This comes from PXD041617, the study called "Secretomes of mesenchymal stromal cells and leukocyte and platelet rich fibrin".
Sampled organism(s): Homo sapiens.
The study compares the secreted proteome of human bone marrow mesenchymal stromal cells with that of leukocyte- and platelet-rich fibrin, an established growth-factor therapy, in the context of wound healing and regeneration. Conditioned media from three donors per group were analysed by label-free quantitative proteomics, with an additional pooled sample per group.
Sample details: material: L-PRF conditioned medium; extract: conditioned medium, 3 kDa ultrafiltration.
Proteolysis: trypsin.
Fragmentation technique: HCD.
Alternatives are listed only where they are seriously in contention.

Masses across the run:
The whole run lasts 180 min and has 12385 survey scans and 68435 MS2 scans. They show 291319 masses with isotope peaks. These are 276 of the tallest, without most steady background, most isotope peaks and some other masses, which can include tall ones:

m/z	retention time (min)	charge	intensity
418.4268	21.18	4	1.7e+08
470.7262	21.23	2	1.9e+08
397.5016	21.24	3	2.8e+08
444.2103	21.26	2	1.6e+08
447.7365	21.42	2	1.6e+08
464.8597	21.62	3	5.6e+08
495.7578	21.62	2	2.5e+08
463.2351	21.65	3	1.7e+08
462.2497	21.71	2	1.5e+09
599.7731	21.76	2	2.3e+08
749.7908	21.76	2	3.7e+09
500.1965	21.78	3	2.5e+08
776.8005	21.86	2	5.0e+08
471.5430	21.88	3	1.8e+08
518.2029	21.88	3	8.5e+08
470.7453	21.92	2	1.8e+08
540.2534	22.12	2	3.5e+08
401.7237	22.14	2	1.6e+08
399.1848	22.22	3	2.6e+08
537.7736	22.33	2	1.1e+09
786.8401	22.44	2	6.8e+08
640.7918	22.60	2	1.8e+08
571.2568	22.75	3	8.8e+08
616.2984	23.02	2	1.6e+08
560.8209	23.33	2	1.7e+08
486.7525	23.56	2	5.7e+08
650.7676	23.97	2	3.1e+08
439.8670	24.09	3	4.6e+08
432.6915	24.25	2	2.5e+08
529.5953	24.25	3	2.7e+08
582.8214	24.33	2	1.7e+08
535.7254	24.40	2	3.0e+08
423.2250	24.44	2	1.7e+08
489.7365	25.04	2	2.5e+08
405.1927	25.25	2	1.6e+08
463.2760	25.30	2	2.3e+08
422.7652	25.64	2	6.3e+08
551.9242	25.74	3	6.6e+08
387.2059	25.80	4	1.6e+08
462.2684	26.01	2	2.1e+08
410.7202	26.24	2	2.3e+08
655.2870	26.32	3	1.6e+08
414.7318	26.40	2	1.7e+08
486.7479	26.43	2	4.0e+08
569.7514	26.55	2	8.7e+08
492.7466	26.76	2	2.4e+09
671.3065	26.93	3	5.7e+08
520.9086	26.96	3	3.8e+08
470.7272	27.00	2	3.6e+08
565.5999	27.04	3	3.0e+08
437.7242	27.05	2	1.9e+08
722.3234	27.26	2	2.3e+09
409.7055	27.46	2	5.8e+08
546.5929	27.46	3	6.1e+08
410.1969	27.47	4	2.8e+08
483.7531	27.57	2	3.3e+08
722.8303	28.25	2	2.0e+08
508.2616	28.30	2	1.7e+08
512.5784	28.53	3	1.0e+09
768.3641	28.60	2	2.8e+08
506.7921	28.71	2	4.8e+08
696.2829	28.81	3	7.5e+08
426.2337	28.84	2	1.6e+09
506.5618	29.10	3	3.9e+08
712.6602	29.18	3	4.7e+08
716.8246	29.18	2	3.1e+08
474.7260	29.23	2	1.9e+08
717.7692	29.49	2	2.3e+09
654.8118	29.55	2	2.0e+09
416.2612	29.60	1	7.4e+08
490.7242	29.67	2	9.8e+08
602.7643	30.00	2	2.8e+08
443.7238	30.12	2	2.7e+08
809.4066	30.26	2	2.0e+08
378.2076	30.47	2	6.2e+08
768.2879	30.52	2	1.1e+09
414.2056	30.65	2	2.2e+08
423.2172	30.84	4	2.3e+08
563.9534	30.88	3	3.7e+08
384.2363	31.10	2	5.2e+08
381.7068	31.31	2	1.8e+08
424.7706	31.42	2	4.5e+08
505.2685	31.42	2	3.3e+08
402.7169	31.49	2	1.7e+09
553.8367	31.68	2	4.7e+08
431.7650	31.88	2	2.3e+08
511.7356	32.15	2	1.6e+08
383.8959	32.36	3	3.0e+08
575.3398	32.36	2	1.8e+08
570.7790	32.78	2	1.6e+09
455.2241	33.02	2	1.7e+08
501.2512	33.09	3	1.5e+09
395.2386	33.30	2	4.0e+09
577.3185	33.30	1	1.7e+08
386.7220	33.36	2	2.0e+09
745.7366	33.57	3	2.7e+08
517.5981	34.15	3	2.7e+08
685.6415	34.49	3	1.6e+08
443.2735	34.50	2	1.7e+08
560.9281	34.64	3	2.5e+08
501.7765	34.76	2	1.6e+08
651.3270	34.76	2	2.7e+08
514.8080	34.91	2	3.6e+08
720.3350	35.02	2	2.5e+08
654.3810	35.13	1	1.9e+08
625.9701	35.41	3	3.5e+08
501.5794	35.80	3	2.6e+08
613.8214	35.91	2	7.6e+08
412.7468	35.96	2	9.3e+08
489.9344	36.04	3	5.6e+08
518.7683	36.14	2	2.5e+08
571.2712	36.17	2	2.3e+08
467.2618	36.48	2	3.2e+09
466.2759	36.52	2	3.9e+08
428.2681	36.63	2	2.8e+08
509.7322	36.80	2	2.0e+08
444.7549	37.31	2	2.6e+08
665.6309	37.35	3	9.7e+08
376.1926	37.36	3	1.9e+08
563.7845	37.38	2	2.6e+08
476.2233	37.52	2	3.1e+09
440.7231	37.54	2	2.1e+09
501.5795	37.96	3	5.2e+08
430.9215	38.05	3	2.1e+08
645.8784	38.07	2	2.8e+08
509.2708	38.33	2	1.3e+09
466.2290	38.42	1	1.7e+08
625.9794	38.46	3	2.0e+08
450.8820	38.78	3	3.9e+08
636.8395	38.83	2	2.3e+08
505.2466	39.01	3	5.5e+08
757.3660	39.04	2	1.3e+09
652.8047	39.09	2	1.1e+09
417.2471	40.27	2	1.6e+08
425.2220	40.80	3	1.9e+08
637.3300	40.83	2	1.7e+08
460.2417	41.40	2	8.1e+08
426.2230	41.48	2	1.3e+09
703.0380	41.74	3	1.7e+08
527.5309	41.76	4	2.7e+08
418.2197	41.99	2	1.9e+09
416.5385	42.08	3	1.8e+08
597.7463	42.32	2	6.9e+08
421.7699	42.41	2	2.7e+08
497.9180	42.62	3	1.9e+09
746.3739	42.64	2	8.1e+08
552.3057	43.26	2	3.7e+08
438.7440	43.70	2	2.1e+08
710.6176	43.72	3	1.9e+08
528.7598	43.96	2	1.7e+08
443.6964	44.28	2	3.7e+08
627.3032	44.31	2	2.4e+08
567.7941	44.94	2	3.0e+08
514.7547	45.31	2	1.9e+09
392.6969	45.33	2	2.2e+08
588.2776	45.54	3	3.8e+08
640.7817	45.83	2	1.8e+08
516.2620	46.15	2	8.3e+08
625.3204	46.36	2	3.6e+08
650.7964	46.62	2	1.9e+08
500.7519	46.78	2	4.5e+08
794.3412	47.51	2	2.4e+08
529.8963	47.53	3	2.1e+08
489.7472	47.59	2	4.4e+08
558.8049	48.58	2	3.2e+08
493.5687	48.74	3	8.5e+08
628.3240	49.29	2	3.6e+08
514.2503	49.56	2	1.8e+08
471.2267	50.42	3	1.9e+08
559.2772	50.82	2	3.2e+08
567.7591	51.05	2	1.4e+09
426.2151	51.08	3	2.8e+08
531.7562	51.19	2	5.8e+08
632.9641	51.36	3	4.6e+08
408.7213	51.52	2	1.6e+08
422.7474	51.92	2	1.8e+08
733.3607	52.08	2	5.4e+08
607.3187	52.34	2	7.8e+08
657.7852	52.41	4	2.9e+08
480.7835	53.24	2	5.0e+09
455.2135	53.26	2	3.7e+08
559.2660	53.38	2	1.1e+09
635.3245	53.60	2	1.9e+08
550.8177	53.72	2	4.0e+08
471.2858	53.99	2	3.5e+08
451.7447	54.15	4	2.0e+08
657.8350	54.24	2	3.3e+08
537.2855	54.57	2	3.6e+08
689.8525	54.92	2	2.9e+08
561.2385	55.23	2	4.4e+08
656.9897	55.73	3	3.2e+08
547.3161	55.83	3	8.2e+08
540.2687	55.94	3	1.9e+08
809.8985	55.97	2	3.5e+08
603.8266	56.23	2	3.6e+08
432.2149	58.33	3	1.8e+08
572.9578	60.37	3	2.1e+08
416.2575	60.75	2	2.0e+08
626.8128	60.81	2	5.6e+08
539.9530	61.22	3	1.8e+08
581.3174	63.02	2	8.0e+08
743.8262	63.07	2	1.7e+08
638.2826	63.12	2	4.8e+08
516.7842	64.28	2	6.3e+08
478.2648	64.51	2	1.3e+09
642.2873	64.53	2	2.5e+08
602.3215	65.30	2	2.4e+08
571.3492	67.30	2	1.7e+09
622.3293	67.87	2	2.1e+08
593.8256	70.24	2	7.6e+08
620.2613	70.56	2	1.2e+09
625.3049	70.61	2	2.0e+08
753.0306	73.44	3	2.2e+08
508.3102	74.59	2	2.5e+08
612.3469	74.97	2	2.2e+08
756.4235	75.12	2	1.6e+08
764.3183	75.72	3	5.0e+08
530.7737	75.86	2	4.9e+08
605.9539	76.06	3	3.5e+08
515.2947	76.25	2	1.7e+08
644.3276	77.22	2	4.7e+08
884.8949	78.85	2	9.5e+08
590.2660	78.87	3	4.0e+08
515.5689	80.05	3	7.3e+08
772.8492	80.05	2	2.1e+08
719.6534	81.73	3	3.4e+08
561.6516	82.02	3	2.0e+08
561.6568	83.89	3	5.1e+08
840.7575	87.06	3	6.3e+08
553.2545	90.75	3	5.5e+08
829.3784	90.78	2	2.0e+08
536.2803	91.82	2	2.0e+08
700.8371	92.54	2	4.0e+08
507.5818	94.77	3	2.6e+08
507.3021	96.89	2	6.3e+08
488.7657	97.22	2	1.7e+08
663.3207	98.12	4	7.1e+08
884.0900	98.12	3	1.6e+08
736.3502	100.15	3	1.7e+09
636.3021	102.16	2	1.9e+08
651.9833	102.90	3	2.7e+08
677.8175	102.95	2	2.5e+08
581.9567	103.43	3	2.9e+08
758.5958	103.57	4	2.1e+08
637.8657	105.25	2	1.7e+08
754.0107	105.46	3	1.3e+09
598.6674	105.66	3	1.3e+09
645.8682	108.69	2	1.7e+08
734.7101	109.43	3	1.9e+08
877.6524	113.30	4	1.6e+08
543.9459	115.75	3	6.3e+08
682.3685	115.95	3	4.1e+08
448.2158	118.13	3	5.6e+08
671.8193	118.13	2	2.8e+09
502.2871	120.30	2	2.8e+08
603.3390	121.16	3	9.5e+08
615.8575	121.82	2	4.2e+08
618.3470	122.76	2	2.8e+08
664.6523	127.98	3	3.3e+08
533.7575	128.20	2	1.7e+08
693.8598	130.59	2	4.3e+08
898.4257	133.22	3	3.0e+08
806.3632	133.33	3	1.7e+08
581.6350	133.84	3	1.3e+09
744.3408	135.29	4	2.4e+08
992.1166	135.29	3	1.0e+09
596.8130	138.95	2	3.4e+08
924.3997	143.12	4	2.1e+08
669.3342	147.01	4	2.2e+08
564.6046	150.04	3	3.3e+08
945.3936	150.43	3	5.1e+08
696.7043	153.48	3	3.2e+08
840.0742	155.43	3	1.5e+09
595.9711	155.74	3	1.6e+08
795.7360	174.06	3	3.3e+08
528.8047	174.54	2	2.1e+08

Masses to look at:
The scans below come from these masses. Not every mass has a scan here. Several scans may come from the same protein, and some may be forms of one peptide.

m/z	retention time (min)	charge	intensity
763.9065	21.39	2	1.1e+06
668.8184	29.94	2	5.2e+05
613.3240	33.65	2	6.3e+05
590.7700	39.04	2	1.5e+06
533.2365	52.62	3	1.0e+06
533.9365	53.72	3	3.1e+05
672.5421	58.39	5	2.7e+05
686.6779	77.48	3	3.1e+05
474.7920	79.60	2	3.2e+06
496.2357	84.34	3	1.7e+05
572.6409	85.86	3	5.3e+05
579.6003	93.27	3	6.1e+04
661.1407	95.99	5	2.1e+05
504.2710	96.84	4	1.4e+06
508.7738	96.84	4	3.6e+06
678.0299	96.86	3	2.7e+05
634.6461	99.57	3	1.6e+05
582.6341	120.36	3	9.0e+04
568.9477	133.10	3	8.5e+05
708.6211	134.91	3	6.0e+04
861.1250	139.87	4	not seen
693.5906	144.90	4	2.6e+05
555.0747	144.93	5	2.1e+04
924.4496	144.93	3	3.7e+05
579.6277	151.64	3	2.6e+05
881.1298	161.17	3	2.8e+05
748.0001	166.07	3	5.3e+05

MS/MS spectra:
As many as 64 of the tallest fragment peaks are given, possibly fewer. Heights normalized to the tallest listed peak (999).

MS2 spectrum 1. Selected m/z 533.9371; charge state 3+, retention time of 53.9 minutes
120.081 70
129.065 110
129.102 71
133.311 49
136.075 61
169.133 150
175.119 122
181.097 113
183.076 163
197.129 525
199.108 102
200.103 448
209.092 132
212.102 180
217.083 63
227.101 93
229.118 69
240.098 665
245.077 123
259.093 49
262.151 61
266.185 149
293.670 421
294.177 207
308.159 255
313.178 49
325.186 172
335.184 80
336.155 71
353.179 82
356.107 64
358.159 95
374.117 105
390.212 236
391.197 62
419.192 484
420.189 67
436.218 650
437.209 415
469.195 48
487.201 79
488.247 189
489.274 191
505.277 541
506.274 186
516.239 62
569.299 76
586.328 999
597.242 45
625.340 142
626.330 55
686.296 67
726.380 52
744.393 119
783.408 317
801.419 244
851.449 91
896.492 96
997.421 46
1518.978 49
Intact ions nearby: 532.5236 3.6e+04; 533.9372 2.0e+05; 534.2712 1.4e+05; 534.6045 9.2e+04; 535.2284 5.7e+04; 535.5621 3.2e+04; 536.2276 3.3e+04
Sequence: AQLDEELGGTPVQSR, probability 0.99
Source protein: Gelsolin (GSN, P06396)
Assignments:
* 175.119 = y1
* 262.151 = y2
* 390.212 = y3
* 489.274 = y4
* 586.328 = y5
* 293.670 = y5(2+)
* 744.393 = y7
* 801.419 = y8
* 200.103 = b2
* 686.296 = b6
* 569.299 = y5-NH3
* 335.184 = y6-H2O(2+)
* 726.380 = y7-H2O
* 783.408 = y8-H2O
* 896.492 = y9-H2O
* 183.076 = b2-NH3
* 325.186 = internal PVQ
* 356.107 = internal DEE-H2O
* 358.159 = internal LDE
* 374.117 = internal DEE
* 487.201 = internal LDEE

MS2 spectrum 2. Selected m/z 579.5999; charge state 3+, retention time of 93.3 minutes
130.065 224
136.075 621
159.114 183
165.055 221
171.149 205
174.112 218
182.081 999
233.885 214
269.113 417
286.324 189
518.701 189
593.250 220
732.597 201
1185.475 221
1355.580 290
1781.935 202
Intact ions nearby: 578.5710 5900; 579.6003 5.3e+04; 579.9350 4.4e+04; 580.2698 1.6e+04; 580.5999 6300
Sequence: NWRDPDQTDGLGLSY, probability 0.90
Source protein: Gelsolin (GSN, P06396)
Assignments:
* 182.081 = y1
* 269.113 = y2
* 1185.475 = b10
* 593.250 = b10(2+)
* 1355.580 = b12
* 136.075 = imm. Y

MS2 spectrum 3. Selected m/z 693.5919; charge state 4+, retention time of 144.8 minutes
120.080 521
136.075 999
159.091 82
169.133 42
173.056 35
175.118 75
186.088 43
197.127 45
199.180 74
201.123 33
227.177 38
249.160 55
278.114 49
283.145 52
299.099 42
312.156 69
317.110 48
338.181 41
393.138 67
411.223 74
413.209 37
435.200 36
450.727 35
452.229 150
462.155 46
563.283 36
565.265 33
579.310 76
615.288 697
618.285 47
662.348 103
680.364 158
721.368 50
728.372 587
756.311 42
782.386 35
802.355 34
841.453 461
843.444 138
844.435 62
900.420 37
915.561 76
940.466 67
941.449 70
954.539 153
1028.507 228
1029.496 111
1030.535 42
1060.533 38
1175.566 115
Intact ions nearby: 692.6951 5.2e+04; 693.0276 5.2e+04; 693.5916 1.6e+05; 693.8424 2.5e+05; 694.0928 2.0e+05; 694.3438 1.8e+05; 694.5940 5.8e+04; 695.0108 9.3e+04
Sequence: VPVDPATYGQFYGGDSYIILYNYR, probability 0.99
Source protein: Gelsolin (GSN, P06396)
Assignments:
* 175.118 = y1
* 338.181 = y2
* 452.229 = y3
* 615.288 = y4
* 728.372 = y5
* 841.453 = y6
* 954.539 = y7
* 197.127 = b2
* 411.223 = b4
* 579.310 = b6
* 680.364 = b7
* 1028.507 = b10
* 1175.566 = b11
* 435.200 = y3-NH3
* 662.348 = b7-H2O
* 169.133 = a2
* 173.056 = internal GD
* 186.088 = internal GQ
* 199.180 = internal II-CO
* 227.177 = internal II
* 278.114 = internal YN
* 312.156 = internal PVD
* 317.110 = internal GGDS
* 393.138 = internal YGGD
* 618.285 = internal PATYGQ
* 120.080 = imm. F
* 136.075 = imm. Y

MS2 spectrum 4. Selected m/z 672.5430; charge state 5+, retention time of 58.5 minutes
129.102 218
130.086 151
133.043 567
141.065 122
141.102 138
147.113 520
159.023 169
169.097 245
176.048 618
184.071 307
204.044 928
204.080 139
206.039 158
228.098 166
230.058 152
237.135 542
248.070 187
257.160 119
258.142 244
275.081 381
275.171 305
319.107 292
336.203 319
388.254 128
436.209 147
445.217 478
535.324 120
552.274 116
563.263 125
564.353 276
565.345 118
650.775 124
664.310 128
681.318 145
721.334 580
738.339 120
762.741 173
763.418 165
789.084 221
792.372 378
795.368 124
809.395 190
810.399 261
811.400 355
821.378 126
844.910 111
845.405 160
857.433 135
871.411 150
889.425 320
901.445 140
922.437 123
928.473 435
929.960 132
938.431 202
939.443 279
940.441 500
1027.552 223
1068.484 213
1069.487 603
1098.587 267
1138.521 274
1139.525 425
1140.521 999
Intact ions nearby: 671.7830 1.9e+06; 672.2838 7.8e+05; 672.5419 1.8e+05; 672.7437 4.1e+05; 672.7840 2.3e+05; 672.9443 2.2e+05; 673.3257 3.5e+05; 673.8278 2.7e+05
Sequence: no peptide assigned

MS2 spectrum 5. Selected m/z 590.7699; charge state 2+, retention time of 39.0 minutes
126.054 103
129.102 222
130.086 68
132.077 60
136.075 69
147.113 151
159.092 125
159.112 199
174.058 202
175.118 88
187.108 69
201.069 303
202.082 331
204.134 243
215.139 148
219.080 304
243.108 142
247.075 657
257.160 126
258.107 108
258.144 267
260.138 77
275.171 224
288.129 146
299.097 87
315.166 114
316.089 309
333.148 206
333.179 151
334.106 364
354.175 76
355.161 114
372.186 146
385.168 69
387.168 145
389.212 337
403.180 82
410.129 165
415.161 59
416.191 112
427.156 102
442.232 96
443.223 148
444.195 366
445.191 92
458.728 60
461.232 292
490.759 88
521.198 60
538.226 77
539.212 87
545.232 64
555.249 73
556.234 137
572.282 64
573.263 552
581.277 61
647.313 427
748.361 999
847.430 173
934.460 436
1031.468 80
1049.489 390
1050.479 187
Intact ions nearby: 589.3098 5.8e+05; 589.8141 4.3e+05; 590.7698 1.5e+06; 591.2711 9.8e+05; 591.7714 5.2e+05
Sequence: MDSVTWQEGK, probability 0.99
Source protein: Lymphocyte antigen 6 complex locus protein G6f (LY6G6F, Q5SQ64)
Assignments:
* 147.113 = y1
* 204.134 = y2
* 333.179 = y3
* 461.232 = y4
* 647.313 = y5
* 748.361 = y6
* 847.430 = y7
* 934.460 = y8
* 1049.489 = y9
* 247.075 = b2
* 334.106 = b3
* 129.102 = y1-H2O
* 130.086 = y1-NH3
* 187.108 = y2-NH3
* 315.166 = y3-H2O
* 443.223 = y4-H2O
* 458.728 = y8-H2O(2+)
* 415.161 = b4-H2O
* 219.080 = a2
* 258.107 = internal QE
* 403.180 = internal DSVT
* 416.191 = internal TWQ
* 545.232 = internal TWQE
* 159.092 = imm. W

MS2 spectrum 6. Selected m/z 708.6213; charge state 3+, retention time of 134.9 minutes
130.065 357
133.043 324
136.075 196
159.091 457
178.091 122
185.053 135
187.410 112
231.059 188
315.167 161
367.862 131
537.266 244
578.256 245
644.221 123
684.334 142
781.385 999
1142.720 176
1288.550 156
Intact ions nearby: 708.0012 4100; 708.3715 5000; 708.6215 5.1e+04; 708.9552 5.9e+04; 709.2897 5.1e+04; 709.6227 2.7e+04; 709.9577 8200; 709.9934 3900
Sequence: DDINSYEC[Carbamidomethyl]WC[Carbamidomethyl]PFGFEGK, probability 0.90
Source protein: Coagulation factor IX (F9, P00740)
Assignments:
* 537.266 = y5
* 684.334 = y6
* 781.385 = y7
* 231.059 = b2
* 315.167 = y3-H2O
* 578.256 = internal PFGFE
* 133.043 = imm. C(cam)
* 136.075 = imm. Y
* 159.091 = imm. W

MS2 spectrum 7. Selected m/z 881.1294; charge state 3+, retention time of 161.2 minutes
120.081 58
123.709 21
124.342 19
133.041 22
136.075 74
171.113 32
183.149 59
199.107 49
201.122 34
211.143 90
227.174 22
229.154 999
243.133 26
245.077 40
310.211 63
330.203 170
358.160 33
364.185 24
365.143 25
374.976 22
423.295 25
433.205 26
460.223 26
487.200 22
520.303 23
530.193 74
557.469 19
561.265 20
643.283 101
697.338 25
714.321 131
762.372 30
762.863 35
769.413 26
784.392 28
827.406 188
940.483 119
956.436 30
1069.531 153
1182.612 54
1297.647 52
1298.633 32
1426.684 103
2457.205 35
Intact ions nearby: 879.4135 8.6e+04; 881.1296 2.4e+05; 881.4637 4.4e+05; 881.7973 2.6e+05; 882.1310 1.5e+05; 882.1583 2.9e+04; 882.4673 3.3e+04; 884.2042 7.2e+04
Sequence: YNHDIALLELDEPLVLNSYVTPI, probability 0.99
Source protein: Coagulation factor IX (F9, P00740)
Assignments:
* 229.154 = y2
* 330.203 = y3
* 530.193 = b4
* 643.283 = b5
* 714.321 = b6
* 827.406 = b7
* 940.483 = b8
* 1069.531 = b9
* 1182.612 = b10
* 1297.647 = b11
* 1426.684 = b12
* 762.372 = b13(2+)
* 211.143 = y2-H2O
* 171.113 = internal TP-CO
* 199.107 = internal TP
* 201.122 = internal VT
* 227.174 = internal LL
* 243.133 = internal LE
* 245.077 = internal DE
* 310.211 = internal PLV
* 358.160 = internal ELD
* 364.185 = internal YVT
* 365.143 = internal NSY
* 423.295 = internal PLVL
* 487.200 = internal ELDE
* 136.075 = imm. Y

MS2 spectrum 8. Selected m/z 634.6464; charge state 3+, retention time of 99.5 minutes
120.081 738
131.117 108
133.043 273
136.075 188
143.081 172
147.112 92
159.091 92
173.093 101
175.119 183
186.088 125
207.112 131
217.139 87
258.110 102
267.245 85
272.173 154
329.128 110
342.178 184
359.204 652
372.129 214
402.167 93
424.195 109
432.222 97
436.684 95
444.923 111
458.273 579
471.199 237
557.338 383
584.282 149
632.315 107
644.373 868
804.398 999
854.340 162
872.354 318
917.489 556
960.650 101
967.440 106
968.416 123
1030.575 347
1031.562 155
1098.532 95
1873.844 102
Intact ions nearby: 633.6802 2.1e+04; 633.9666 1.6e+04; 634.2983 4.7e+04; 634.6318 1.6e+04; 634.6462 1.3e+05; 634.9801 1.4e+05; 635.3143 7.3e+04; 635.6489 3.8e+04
Sequence: AADGSPC[Carbamidomethyl]NVLLC[Carbamidomethyl]SVVPSR, probability 0.99
Source protein: Lymphocyte antigen 6 complex locus protein G6f (LY6G6F, Q5SQ64)
Assignments:
* 175.119 = y1
* 359.204 = y3
* 458.273 = y4
* 557.338 = y5
* 644.373 = y6
* 804.398 = y7
* 917.489 = y8
* 1030.575 = y9
* 143.081 = b2
* 258.110 = b3
* 402.167 = b5
* 872.354 = b9
* 1098.532 = b11
* 342.178 = y3-NH3
* 854.340 = b9-H2O
* 967.440 = b10-H2O
* 968.416 = b10-NH3
* 471.199 = internal PC[Carbamidomethyl]NV
* 133.043 = imm. C(cam)

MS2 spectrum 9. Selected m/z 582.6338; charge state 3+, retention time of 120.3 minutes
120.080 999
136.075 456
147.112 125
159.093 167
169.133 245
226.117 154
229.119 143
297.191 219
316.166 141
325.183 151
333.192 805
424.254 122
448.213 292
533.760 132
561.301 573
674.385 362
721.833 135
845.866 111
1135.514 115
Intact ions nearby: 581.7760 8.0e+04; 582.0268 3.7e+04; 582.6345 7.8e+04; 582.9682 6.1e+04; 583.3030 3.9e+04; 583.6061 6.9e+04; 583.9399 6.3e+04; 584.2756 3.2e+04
Sequence: AGPVVTDNGNFILDWK, probability 0.99
Source protein: Ribose-5-phosphate isomerase (RPIA, P49247)
Assignments:
* 147.112 = y1
* 333.192 = y2
* 448.213 = y3
* 561.301 = y4
* 674.385 = y5
* 226.117 = b3
* 325.183 = b4
* 424.254 = b5
* 316.166 = y2-NH3
* 297.191 = a4
* 229.119 = internal LD
* 120.080 = imm. F
* 159.093 = imm. W

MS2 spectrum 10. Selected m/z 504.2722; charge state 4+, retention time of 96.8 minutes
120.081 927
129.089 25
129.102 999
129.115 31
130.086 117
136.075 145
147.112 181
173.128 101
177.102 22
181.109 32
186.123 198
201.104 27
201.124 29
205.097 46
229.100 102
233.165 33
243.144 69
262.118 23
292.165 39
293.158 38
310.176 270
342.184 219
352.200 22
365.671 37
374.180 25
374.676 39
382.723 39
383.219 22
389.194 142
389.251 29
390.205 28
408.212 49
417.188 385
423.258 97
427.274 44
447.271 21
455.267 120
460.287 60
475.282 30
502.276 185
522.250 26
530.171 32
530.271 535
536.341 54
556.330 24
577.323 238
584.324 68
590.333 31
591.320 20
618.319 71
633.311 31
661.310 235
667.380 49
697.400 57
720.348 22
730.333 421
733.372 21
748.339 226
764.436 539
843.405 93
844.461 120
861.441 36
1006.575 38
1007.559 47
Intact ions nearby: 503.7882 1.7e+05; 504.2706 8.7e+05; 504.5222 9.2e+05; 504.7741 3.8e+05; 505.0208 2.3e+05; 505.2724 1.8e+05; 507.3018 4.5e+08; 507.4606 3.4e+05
Sequence: [Glu->pyro-Glu]-EPAHLMSLFGGKPMIIYK, probability 0.75 or something else, probability 0.25
Source protein: Gelsolin (GSN, P06396), if the peptide is right
Assignments:
* 147.112 = y1
* 310.176 = y2
* 423.258 = y3
* 536.341 = y4
* 667.380 = y5
* 764.436 = y6
* 382.723 = y6(2+)
* 475.282 = y8(2+)
* 1006.575 = y9
* 577.323 = y10(2+)
* 417.188 = b4
* 530.271 = b5
* 661.310 = b6
* 748.339 = b7
* 374.676 = b7(2+)
* 129.102 = y1-H2O
* 130.086 = y1-NH3
* 292.165 = y2-H2O
* 262.118 = b3-H2O
* 730.333 = b7-H2O
* 365.671 = b7-H2O(2+)
* 843.405 = b8-H2O
* 389.194 = a4
* 502.276 = a5
* 720.348 = a7
* 173.128 = internal SL-CO
* 177.102 = internal FG-CO
* 186.123 = internal GK
* 201.104 = internal PM-CO
* 201.124 = internal SL
* 205.097 = internal FG
* 229.100 = internal PM
* 243.144 = internal GGK
* 342.184 = internal PMI
* 455.267 = internal PMII
* 120.081 = imm. F
* 136.075 = imm. Y

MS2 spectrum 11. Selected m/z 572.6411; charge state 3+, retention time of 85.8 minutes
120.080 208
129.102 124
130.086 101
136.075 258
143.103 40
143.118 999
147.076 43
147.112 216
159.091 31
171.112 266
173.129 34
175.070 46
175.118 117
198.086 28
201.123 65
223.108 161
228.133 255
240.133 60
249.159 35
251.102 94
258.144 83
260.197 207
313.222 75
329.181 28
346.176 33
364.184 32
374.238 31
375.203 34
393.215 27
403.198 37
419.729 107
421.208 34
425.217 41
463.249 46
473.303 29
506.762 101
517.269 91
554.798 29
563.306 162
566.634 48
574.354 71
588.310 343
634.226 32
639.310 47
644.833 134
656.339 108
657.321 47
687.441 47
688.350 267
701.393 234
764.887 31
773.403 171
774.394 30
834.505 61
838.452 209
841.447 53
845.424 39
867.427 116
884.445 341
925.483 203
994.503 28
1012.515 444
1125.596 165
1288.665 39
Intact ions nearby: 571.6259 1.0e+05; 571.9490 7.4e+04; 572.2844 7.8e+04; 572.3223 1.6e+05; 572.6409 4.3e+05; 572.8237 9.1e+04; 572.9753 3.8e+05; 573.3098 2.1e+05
Sequence: GLGLSYLSSHIANVER, probability 0.99
Source protein: Gelsolin (GSN, P06396)
Assignments:
* 175.118 = y1
* 517.269 = y4
* 588.310 = y5
* 701.393 = y6
* 838.452 = y7
* 419.729 = y7(2+)
* 925.483 = y8
* 463.249 = y8(2+)
* 1012.515 = y9
* 506.762 = y9(2+)
* 1125.596 = y10
* 563.306 = y10(2+)
* 1288.665 = y11
* 644.833 = y11(2+)
* 688.350 = y12(2+)
* 773.403 = y14(2+)
* 171.112 = b2
* 228.133 = b3
* 994.503 = y9-H2O
* 764.887 = y14-NH3(2+)
* 143.118 = a2
* 566.634 = parent-H2O(3+)
* 147.076 = internal SS-CO
* 173.129 = internal LS-CO
* 175.070 = internal SS
* 201.123 = internal LS
* 223.108 = internal SY-CO
* 240.133 = internal GLS-H2O
* 251.102 = internal SY
* 258.144 = internal GLS
* 346.176 = internal LSY-H2O
* 364.184 = internal LSY
* 421.208 = internal GLSY
* 425.217 = internal LSSH
* 136.075 = imm. Y

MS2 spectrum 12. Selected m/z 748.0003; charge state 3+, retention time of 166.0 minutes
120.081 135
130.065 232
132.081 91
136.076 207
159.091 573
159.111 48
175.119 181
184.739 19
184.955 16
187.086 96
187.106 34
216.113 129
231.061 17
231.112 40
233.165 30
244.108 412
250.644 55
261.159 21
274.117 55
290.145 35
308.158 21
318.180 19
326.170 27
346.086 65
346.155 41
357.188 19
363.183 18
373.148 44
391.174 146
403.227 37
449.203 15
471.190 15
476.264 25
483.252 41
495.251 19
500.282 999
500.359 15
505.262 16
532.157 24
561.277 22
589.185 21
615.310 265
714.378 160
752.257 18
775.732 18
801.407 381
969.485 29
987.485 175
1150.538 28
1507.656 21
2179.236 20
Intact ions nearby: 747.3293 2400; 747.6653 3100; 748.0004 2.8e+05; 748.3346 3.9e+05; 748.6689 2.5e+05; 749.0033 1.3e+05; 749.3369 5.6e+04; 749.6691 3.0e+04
Sequence: GWFLGWDDDYWSVDPLDR, probability 0.99
Source protein: Gelsolin (GSN, P06396)
Assignments:
* 175.119 = y1
* 290.145 = y2
* 403.227 = y3
* 500.282 = y4
* 250.644 = y4(2+)
* 615.310 = y5
* 308.158 = y5(2+)
* 714.378 = y6
* 801.407 = y7
* 987.485 = y8
* 1150.538 = y9
* 244.108 = b2
* 391.174 = b3
* 561.277 = b5
* 483.252 = y4-NH3
* 969.485 = y8-H2O
* 216.113 = a2
* 363.183 = a3
* 159.111 = internal SV-CO
* 187.106 = internal SV
* 231.061 = internal DD
* 233.165 = internal FL-CO
* 261.159 = internal FL
* 274.117 = internal WS
* 318.180 = internal FLG
* 326.170 = internal DPL
* 346.086 = internal DDD
* 120.081 = imm. F
* 136.076 = imm. Y
* 159.091 = imm. W

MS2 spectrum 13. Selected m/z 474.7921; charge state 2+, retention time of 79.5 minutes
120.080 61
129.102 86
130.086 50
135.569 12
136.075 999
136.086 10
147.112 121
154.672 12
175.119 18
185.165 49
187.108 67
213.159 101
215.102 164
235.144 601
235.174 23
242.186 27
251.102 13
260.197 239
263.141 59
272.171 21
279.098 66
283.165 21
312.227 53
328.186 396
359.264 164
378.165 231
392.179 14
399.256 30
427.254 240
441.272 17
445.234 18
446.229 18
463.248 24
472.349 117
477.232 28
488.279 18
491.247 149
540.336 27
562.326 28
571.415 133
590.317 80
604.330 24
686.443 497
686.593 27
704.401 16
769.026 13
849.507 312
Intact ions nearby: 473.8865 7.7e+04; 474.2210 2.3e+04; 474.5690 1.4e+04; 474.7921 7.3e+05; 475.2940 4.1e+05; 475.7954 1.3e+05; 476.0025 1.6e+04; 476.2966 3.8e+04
Sequence: VYDVLVLK, probability 0.99
Source protein: Lymphocyte antigen 6 complex locus protein G6f (LY6G6F, Q5SQ64)
Assignments:
* 147.112 = y1
* 260.197 = y2
* 359.264 = y3
* 472.349 = y4
* 571.415 = y5
* 686.443 = y6
* 849.507 = y7
* 263.141 = b2
* 378.165 = b3
* 477.232 = b4
* 590.317 = b5
* 129.102 = y1-H2O
* 130.086 = y1-NH3
* 242.186 = y2-H2O
* 235.144 = a2
* 562.326 = a5
* 185.165 = internal VL-CO
* 187.108 = internal DV-CO
* 213.159 = internal VL
* 215.102 = internal DV
* 251.102 = internal YD-CO
* 279.098 = internal YD
* 312.227 = internal VLV
* 328.186 = internal DVL
* 427.254 = internal DVLV
* 491.247 = internal YDVL
* 136.075 = imm. Y

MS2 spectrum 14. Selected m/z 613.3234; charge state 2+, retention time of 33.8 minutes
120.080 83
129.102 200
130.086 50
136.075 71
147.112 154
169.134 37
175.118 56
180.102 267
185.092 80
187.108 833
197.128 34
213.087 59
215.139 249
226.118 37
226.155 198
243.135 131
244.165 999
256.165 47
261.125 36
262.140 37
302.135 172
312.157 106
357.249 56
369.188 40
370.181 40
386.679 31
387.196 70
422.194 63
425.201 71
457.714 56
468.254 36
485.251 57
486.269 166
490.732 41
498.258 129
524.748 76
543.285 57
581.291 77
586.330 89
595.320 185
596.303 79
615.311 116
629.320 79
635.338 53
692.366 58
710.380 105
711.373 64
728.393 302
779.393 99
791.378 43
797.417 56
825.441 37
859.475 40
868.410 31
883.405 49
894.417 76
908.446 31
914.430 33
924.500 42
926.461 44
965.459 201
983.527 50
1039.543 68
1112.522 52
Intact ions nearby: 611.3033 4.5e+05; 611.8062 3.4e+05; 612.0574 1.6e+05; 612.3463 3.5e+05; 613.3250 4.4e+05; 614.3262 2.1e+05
Sequence: IEGSNKVPVDPA, probability 0.99
Source protein: Gelsolin (GSN, P06396)
Assignments:
* 187.108 = y2
* 302.135 = y3
* 498.258 = y5
* 983.527 = y10
* 243.135 = b2
* 629.320 = b6
* 728.393 = b7
* 825.441 = b8
* 924.500 = b9
* 1039.543 = b10
* 710.380 = b7-H2O
* 711.373 = b7-NH3
* 215.139 = a2
* 312.157 = internal PVD
* 387.196 = internal GSNK

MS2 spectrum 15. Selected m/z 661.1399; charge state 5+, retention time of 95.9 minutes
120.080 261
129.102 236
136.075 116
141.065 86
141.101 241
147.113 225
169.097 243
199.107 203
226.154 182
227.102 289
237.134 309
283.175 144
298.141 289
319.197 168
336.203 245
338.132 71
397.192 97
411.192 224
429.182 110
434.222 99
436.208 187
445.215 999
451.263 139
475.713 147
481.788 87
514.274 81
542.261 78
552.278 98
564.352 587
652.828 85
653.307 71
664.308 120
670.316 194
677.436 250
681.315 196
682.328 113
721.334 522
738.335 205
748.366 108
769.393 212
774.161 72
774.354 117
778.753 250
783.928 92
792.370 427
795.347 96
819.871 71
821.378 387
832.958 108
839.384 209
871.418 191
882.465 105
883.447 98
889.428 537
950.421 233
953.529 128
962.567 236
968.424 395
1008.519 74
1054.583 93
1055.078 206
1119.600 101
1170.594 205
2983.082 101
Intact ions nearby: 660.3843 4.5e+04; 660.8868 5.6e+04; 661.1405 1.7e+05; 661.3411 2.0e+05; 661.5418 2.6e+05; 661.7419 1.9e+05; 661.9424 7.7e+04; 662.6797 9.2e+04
Sequence: VHVSEEGTEPEAMLQVLGPKPALPAGTEDTAK, probability 0.99
Source protein: Gelsolin (GSN, P06396)
Assignments:
* 147.113 = y1
* 319.197 = y3
* 434.222 = y4
* 664.308 = y6
* 721.334 = y7
* 792.370 = y8
* 889.428 = y9
* 445.215 = y9(2+)
* 1170.594 = y12
* 832.958 = y17(2+)
* 953.529 = y19(2+)
* 1054.583 = y21(2+)
* 778.753 = y23(3+)
* 237.134 = b2
* 336.203 = b3
* 552.278 = b5
* 681.315 = b6
* 738.335 = b7
* 839.384 = b8
* 968.424 = b9
* 129.102 = y1-H2O
* 774.354 = y8-H2O
* 871.418 = y9-H2O
* 436.208 = y9-H2O(2+)
* 821.378 = b8-H2O
* 411.192 = b8-H2O(2+)
* 950.421 = b9-H2O
* 475.713 = b9-H2O(2+)
* 141.101 = internal PA-CO
* 169.097 = internal PA
* 199.107 = internal EP-CO
* 226.154 = internal PK
* 227.102 = internal EP
* 283.175 = internal GPK
* 298.141 = internal PEA
* 429.182 = internal PEAM
* 542.261 = internal PEAML
* 670.316 = internal PEAMLQ
* 1055.078 = y21(2+) isotope

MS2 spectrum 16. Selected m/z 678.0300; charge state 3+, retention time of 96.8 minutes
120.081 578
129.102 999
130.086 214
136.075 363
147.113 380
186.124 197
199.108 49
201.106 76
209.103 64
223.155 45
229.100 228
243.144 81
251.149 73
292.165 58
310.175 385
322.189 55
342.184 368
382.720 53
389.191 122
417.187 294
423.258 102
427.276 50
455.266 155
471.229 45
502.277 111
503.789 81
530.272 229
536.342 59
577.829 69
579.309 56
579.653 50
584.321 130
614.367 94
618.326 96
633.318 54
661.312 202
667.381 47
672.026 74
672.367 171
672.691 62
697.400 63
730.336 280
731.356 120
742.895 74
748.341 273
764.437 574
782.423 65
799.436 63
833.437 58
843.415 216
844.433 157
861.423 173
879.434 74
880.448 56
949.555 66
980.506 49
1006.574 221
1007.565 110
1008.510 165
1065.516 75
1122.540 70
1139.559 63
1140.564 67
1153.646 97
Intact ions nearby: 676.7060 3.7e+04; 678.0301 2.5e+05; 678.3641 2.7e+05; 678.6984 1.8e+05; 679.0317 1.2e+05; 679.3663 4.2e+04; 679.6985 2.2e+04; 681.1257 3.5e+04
Sequence: EPAHLMSLFGGKPMIIYK, probability 0.99
Source protein: Gelsolin (GSN, P06396)
Assignments:
* 147.113 = y1
* 310.175 = y2
* 423.258 = y3
* 536.342 = y4
* 667.381 = y5
* 764.437 = y6
* 382.720 = y6(2+)
* 949.555 = y8
* 1006.574 = y9
* 503.789 = y9(2+)
* 1153.646 = y10
* 742.895 = y13(2+)
* 799.436 = y14(2+)
* 879.434 = b8
* 129.102 = y1-H2O
* 130.086 = y1-NH3
* 292.165 = y2-H2O
* 417.187 = b4-H2O
* 530.272 = b5-H2O
* 661.312 = b6-H2O
* 748.341 = b7-H2O
* 861.423 = b8-H2O
* 1065.516 = b10-H2O
* 1122.540 = b11-H2O
* 199.108 = a2
* 672.026 = parent-H2O(3+)
* 186.124 = internal GK
* 201.106 = internal PM-CO
* 209.103 = internal AH
* 223.155 = internal HL-CO
* 229.100 = internal PM
* 243.144 = internal GGK
* 251.149 = internal HL
* 322.189 = internal AHL
* 342.184 = internal PMI
* 455.266 = internal PMII
* 618.326 = internal PMIIY
* 120.081 = imm. F
* 136.075 = imm. Y
* 672.367 = parent-H2O(3+) isotope

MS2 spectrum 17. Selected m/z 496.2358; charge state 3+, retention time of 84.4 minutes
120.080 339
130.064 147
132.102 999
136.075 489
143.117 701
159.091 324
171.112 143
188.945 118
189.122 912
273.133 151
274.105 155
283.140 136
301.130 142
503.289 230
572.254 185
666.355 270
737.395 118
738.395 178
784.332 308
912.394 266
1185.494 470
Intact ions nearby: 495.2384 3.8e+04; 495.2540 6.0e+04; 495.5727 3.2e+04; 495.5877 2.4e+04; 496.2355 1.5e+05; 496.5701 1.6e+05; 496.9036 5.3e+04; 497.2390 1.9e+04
Sequence: NWRDPDQTDGLGL, probability 0.99
Source protein: Gelsolin (GSN, P06396)
Assignments:
* 132.102 = y1
* 189.122 = y2
* 301.130 = b2
* 572.254 = b4
* 784.332 = b6
* 912.394 = b7
* 1185.494 = b10
* 171.112 = y2-H2O
* 273.133 = a2
* 274.105 = internal TDG
* 159.091 = imm. W

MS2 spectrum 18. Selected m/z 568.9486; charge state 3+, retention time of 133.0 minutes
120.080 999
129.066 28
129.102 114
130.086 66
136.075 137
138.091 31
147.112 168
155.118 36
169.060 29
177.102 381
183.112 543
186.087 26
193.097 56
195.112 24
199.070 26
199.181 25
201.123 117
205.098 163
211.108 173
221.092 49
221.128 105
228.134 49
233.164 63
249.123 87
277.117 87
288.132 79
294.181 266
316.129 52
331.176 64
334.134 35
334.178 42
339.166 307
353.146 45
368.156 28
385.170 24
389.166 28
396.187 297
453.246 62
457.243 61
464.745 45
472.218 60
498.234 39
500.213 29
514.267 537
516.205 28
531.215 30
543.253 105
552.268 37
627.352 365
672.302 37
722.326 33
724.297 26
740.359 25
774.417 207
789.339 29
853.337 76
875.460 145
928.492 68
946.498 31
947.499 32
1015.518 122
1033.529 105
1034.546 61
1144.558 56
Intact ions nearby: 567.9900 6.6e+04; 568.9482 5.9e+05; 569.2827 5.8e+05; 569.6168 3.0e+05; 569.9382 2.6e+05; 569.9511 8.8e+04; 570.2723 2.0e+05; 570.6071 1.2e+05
Sequence: [Glu->pyro-Glu]-EVQGFESATFLGYFK, probability 0.75 or something else, probability 0.25
Source protein: Gelsolin (GSN, P06396), if the peptide is right
Assignments:
* 147.112 = y1
* 294.181 = y2
* 457.243 = y3
* 514.267 = y4
* 627.352 = y5
* 774.417 = y6
* 875.460 = y7
* 946.498 = y8
* 1033.529 = y9
* 211.108 = b2
* 339.166 = b3
* 396.187 = b4
* 543.253 = b5
* 672.302 = b6
* 129.102 = y1-H2O
* 130.086 = y1-NH3
* 249.123 = y4-NH3(2+)
* 928.492 = y8-H2O
* 464.745 = y8-H2O(2+)
* 1015.518 = y9-H2O
* 1144.558 = y10-H2O
* 193.097 = b2-H2O
* 183.112 = a2
* 177.102 = internal GF-CO
* 186.087 = internal QG
* 205.098 = internal GF
* 221.092 = internal GY
* 228.134 = internal VQ
* 277.117 = internal FE
* 389.166 = internal ESAT
* 120.080 = imm. F
* 136.075 = imm. Y
* 947.499 = y8 isotope

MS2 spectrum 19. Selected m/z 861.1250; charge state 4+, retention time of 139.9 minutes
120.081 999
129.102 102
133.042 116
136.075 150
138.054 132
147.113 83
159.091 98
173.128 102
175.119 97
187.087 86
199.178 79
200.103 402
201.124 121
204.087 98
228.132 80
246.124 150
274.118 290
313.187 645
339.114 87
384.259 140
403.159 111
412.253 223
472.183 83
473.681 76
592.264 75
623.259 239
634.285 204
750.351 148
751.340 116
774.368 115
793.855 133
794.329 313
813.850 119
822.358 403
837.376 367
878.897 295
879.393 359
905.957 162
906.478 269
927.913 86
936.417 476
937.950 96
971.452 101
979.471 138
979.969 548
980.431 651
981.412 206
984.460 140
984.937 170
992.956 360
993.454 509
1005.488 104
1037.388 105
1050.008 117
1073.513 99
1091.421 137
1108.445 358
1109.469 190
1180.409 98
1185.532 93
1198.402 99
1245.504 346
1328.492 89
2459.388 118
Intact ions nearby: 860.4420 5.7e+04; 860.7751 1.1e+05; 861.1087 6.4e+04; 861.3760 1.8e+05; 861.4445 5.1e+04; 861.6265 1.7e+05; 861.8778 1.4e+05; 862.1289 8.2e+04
Sequence: SWESFNNGDC[Carbamidomethyl]FILDLGNNIHQWC[Carbamidomethyl]GSNSNR, probability 0.90
Source protein: Gelsolin (GSN, P06396)
Assignments:
* 175.119 = y1
* 634.285 = y6
* 794.329 = y7
* 1108.445 = y9
* 1245.504 = y10
* 623.259 = y10(2+)
* 793.855 = y13(2+)
* 822.358 = y14(2+)
* 878.897 = y15(2+)
* 936.417 = y16(2+)
* 992.956 = y17(2+)
* 274.118 = b2
* 403.159 = b3
* 1037.388 = b9
* 1091.421 = y9-NH3
* 813.850 = y14-NH3(2+)
* 927.913 = y16-NH3(2+)
* 984.460 = y17-NH3(2+)
* 472.183 = b4-H2O
* 1180.409 = b10-NH3
* 246.124 = a2
* 228.132 = internal NI
* 120.081 = imm. F
* 133.042 = imm. C(cam)
* 159.091 = imm. W
* 879.393 = y15(2+) isotope
* 993.454 = y17(2+) isotope

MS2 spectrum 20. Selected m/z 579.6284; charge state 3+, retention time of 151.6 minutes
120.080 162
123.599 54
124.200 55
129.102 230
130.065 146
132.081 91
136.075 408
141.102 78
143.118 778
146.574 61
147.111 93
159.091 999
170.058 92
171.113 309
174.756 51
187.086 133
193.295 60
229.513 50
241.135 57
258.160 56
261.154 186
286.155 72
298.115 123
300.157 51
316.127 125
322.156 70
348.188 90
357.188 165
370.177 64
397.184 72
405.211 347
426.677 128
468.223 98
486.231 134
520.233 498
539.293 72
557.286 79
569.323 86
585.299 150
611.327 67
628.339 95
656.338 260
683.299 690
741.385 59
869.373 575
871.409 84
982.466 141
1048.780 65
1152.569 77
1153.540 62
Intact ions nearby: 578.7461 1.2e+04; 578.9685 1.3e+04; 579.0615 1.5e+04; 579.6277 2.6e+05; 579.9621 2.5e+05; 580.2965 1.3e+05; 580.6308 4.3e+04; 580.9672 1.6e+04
Sequence: GLEWVAVIWYDGSNK, probability 0.99
Source protein: Immunoglobulin heavy variable 3-33 (IGHV3-33, P01772)
Assignments:
* 147.111 = y1
* 261.154 = y2
* 348.188 = y3
* 405.211 = y4
* 520.233 = y5
* 683.299 = y6
* 869.373 = y7
* 982.466 = y8
* 1152.569 = y10
* 171.113 = b2
* 300.157 = b3
* 486.231 = b4
* 585.299 = b5
* 656.338 = b6
* 129.102 = y1-H2O
* 426.677 = y7-NH3(2+)
* 468.223 = b4-H2O
* 143.118 = a2
* 258.160 = internal WV-CO
* 286.155 = internal WV
* 316.127 = internal EW
* 136.075 = imm. Y
* 159.091 = imm. W

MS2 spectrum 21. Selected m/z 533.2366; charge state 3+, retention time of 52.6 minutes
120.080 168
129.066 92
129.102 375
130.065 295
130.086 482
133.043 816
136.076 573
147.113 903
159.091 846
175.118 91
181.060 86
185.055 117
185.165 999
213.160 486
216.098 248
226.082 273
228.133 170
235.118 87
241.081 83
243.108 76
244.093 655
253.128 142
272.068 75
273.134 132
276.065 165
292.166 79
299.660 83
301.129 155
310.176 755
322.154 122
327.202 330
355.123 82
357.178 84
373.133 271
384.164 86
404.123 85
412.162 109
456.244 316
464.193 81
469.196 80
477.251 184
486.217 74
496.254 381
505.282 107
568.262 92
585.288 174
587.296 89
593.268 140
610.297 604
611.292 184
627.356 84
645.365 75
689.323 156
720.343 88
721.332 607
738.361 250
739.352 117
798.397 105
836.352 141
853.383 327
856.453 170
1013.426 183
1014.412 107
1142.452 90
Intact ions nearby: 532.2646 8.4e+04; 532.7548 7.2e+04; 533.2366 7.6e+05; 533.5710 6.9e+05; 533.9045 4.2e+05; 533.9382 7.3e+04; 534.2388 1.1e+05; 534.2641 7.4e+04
Sequence: VLNEEC[Carbamidomethyl]DQNWYK, probability 0.99
Source protein: Growth factor receptor-bound protein 2 (GRB2, P62993)
Assignments:
* 147.113 = y1
* 310.176 = y2
* 496.254 = y3
* 610.297 = y4
* 738.361 = y5
* 853.383 = y6
* 1142.452 = y8
* 213.160 = b2
* 327.202 = b3
* 456.244 = b4
* 585.288 = b5
* 129.102 = y1-H2O
* 130.086 = y1-NH3
* 292.166 = y2-H2O
* 593.268 = y4-NH3
* 721.332 = y5-NH3
* 836.352 = y6-NH3
* 568.262 = b5-NH3
* 185.165 = a2
* 216.098 = internal NE-CO
* 226.082 = internal NE-H2O
* 228.133 = internal LN
* 243.108 = internal QN
* 244.093 = internal NE
* 273.134 = internal NW-CO
* 276.065 = internal C[Carbamidomethyl]D
* 301.129 = internal NW
* 355.123 = internal NEE-H2O
* 357.178 = internal LNE
* 373.133 = internal NEE
* 404.123 = internal C[Carbamidomethyl]DQ
* 464.193 = internal NWY
* 486.217 = internal LNEE
* 133.043 = imm. C(cam)
* 136.076 = imm. Y
* 159.091 = imm. W

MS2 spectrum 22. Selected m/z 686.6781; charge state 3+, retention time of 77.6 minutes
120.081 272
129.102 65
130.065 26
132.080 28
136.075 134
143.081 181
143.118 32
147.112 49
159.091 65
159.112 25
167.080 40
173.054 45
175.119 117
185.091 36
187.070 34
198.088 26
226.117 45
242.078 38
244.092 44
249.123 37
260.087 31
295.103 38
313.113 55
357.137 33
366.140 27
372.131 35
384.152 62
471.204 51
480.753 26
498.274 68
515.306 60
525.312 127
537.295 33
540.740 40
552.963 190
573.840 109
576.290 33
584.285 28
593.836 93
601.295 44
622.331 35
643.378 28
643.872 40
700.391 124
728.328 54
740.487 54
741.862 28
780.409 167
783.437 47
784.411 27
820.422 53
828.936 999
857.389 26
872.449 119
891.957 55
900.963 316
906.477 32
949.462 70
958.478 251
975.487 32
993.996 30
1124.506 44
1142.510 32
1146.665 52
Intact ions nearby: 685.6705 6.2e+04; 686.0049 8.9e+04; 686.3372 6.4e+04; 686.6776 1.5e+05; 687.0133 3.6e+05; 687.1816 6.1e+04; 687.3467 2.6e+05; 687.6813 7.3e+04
Relative to scan 8, the neutral mass is about 156.10 Da heavier. Recurring here: that scan's b2 and y1. Moved by the same mass: scan 8's y3 to 515.306 (y4 here).
Sequence: AADGSPC[Carbamidomethyl]NVLLC[Carbamidomethyl]SVVPSRR, probability 0.99
Source protein: Lymphocyte antigen 6 complex locus protein G6f (LY6G6F, Q5SQ64)
Assignments:
* 175.119 = y1
* 515.306 = y4
* 480.753 = y8(2+)
* 537.295 = y9(2+)
* 593.836 = y10(2+)
* 643.378 = y11(2+)
* 700.391 = y12(2+)
* 780.409 = y13(2+)
* 828.936 = y14(2+)
* 872.449 = y15(2+)
* 900.963 = y16(2+)
* 958.478 = y17(2+)
* 993.996 = y18(2+)
* 143.081 = b2
* 498.274 = y4-NH3
* 783.437 = y7-NH3
* 820.422 = y14-NH3(2+)
* 891.957 = y16-H2O(2+)
* 949.462 = y17-H2O(2+)
* 384.152 = b5-H2O
* 167.080 = internal SP-H2O
* 173.054 = internal DG
* 185.091 = internal SP
* 187.070 = internal AD
* 242.078 = internal DGS-H2O
* 244.092 = internal ADG
* 260.087 = internal DGS
* 357.137 = internal DGSP
* 372.131 = internal PC[Carbamidomethyl]N
* 471.204 = internal PC[Carbamidomethyl]NV
* 584.285 = internal PC[Carbamidomethyl]NVL

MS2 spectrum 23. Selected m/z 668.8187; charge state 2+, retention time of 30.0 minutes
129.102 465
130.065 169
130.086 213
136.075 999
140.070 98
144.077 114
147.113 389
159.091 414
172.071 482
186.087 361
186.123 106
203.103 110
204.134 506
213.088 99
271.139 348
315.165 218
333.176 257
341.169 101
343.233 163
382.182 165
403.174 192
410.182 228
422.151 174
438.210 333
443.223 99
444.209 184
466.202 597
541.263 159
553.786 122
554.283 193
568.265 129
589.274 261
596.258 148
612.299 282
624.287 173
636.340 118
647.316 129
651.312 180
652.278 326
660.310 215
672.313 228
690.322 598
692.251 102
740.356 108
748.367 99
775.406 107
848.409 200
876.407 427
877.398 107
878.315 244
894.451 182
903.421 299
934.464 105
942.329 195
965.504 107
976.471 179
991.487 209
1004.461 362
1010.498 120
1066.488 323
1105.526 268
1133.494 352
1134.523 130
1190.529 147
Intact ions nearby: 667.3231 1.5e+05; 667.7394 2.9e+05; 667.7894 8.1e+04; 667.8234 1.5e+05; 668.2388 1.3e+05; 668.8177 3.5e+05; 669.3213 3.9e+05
Compared with scan 5, the neutral mass is about 156.10 Da heavier. Recurring here: that scan's y1, y2, y3, y5, y6 and y8. Moved by the same mass: that scan's b2 to 403.174 (b3 here).
Sequence: RMDSVTWQEGK, probability 0.99
Source protein: Lymphocyte antigen 6 complex locus protein G6f (LY6G6F, Q5SQ64)
Assignments:
* 147.113 = y1
* 204.134 = y2
* 333.176 = y3
* 647.316 = y5
* 748.367 = y6
* 934.464 = y8
* 403.174 = b3
* 589.274 = b5
* 690.322 = b6
* 876.407 = b7
* 1004.461 = b8
* 1133.494 = b9
* 1190.529 = b10
* 129.102 = y1-H2O
* 130.086 = y1-NH3
* 186.123 = y2-H2O
* 315.165 = y3-H2O
* 443.223 = y4-H2O
* 444.209 = y4-NH3
* 672.313 = b6-H2O
* 848.409 = a7
* 976.471 = a8
* 660.310 = parent-NH3(2+)
* 159.091 = imm. W

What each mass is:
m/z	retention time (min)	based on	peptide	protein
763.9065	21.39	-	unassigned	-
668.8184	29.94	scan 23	RMDSVTWQEGK	LY6G6F
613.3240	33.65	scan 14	IEGSNKVPVDPA	GSN
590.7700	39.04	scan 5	MDSVTWQEGK	LY6G6F
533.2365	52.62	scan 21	VLNEEC[Carbamidomethyl]DQNWYK	GRB2
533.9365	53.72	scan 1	AQLDEELGGTPVQSR	GSN
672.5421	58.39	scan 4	unassigned	-
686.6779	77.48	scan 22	AADGSPC[Carbamidomethyl]NVLLC[Carbamidomethyl]SVVPSRR	LY6G6F
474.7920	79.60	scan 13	VYDVLVLK	LY6G6F
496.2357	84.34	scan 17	NWRDPDQTDGLGL	GSN
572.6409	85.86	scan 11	GLGLSYLSSHIANVER	GSN
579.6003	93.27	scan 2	NWRDPDQTDGLGLSY	GSN
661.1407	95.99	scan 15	VHVSEEGTEPEAMLQVLGPKPALPAGTEDTAK	GSN
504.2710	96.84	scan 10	[Glu->pyro-Glu]-EPAHLMSLFGGKPMIIYK (uncertain)	GSN, if the peptide is right
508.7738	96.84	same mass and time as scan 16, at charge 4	EPAHLMSLFGGKPMIIYK	GSN
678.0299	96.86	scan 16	EPAHLMSLFGGKPMIIYK	GSN
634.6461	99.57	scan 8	AADGSPC[Carbamidomethyl]NVLLC[Carbamidomethyl]SVVPSR	LY6G6F
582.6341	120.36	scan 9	AGPVVTDNGNFILDWK	RPIA
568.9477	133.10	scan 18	[Glu->pyro-Glu]-EVQGFESATFLGYFK (uncertain)	GSN, if the peptide is right
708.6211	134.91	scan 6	DDINSYEC[Carbamidomethyl]WC[Carbamidomethyl]PFGFEGK	F9
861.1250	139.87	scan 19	SWESFNNGDC[Carbamidomethyl]FILDLGNNIHQWC[Carbamidomethyl]GSNSNR	GSN
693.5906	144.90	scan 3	VPVDPATYGQFYGGDSYIILYNYR	GSN
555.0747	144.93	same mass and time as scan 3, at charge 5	VPVDPATYGQFYGGDSYIILYNYR	GSN
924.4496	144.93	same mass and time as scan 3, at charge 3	VPVDPATYGQFYGGDSYIILYNYR	GSN
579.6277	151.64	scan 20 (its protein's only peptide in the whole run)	GLEWVAVIWYDGSNK	IGHV3-33 (rests on one peptide)
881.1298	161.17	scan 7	YNHDIALLELDEPLVLNSYVTPI	F9
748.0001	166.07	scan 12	GWFLGWDDDYWSVDPLDR	GSN

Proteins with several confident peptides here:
- Scans 1, 2, 3, 11, 12, 14, 15, 16, 17 and 19: 10 peptides of Gelsolin (GSN, P06396). These scans cover residues 206-234, 258-289, 395-419, 452-481, 511-525, 531-548 and 758-775 of its 782 residues. Scans 10 and 18 may belong here too.
- Scans 5, 8, 13, 22 and 23: 5 peptides of Lymphocyte antigen 6 complex locus protein G6f (LY6G6F, Q5SQ64). These scans cover residues 120-127 and 135-163 of its 297 residues.
- Scans 6 and 7: 2 peptides of Coagulation factor IX (F9, P00740). These scans cover residues 110-126 and 312-334 of its 461 residues.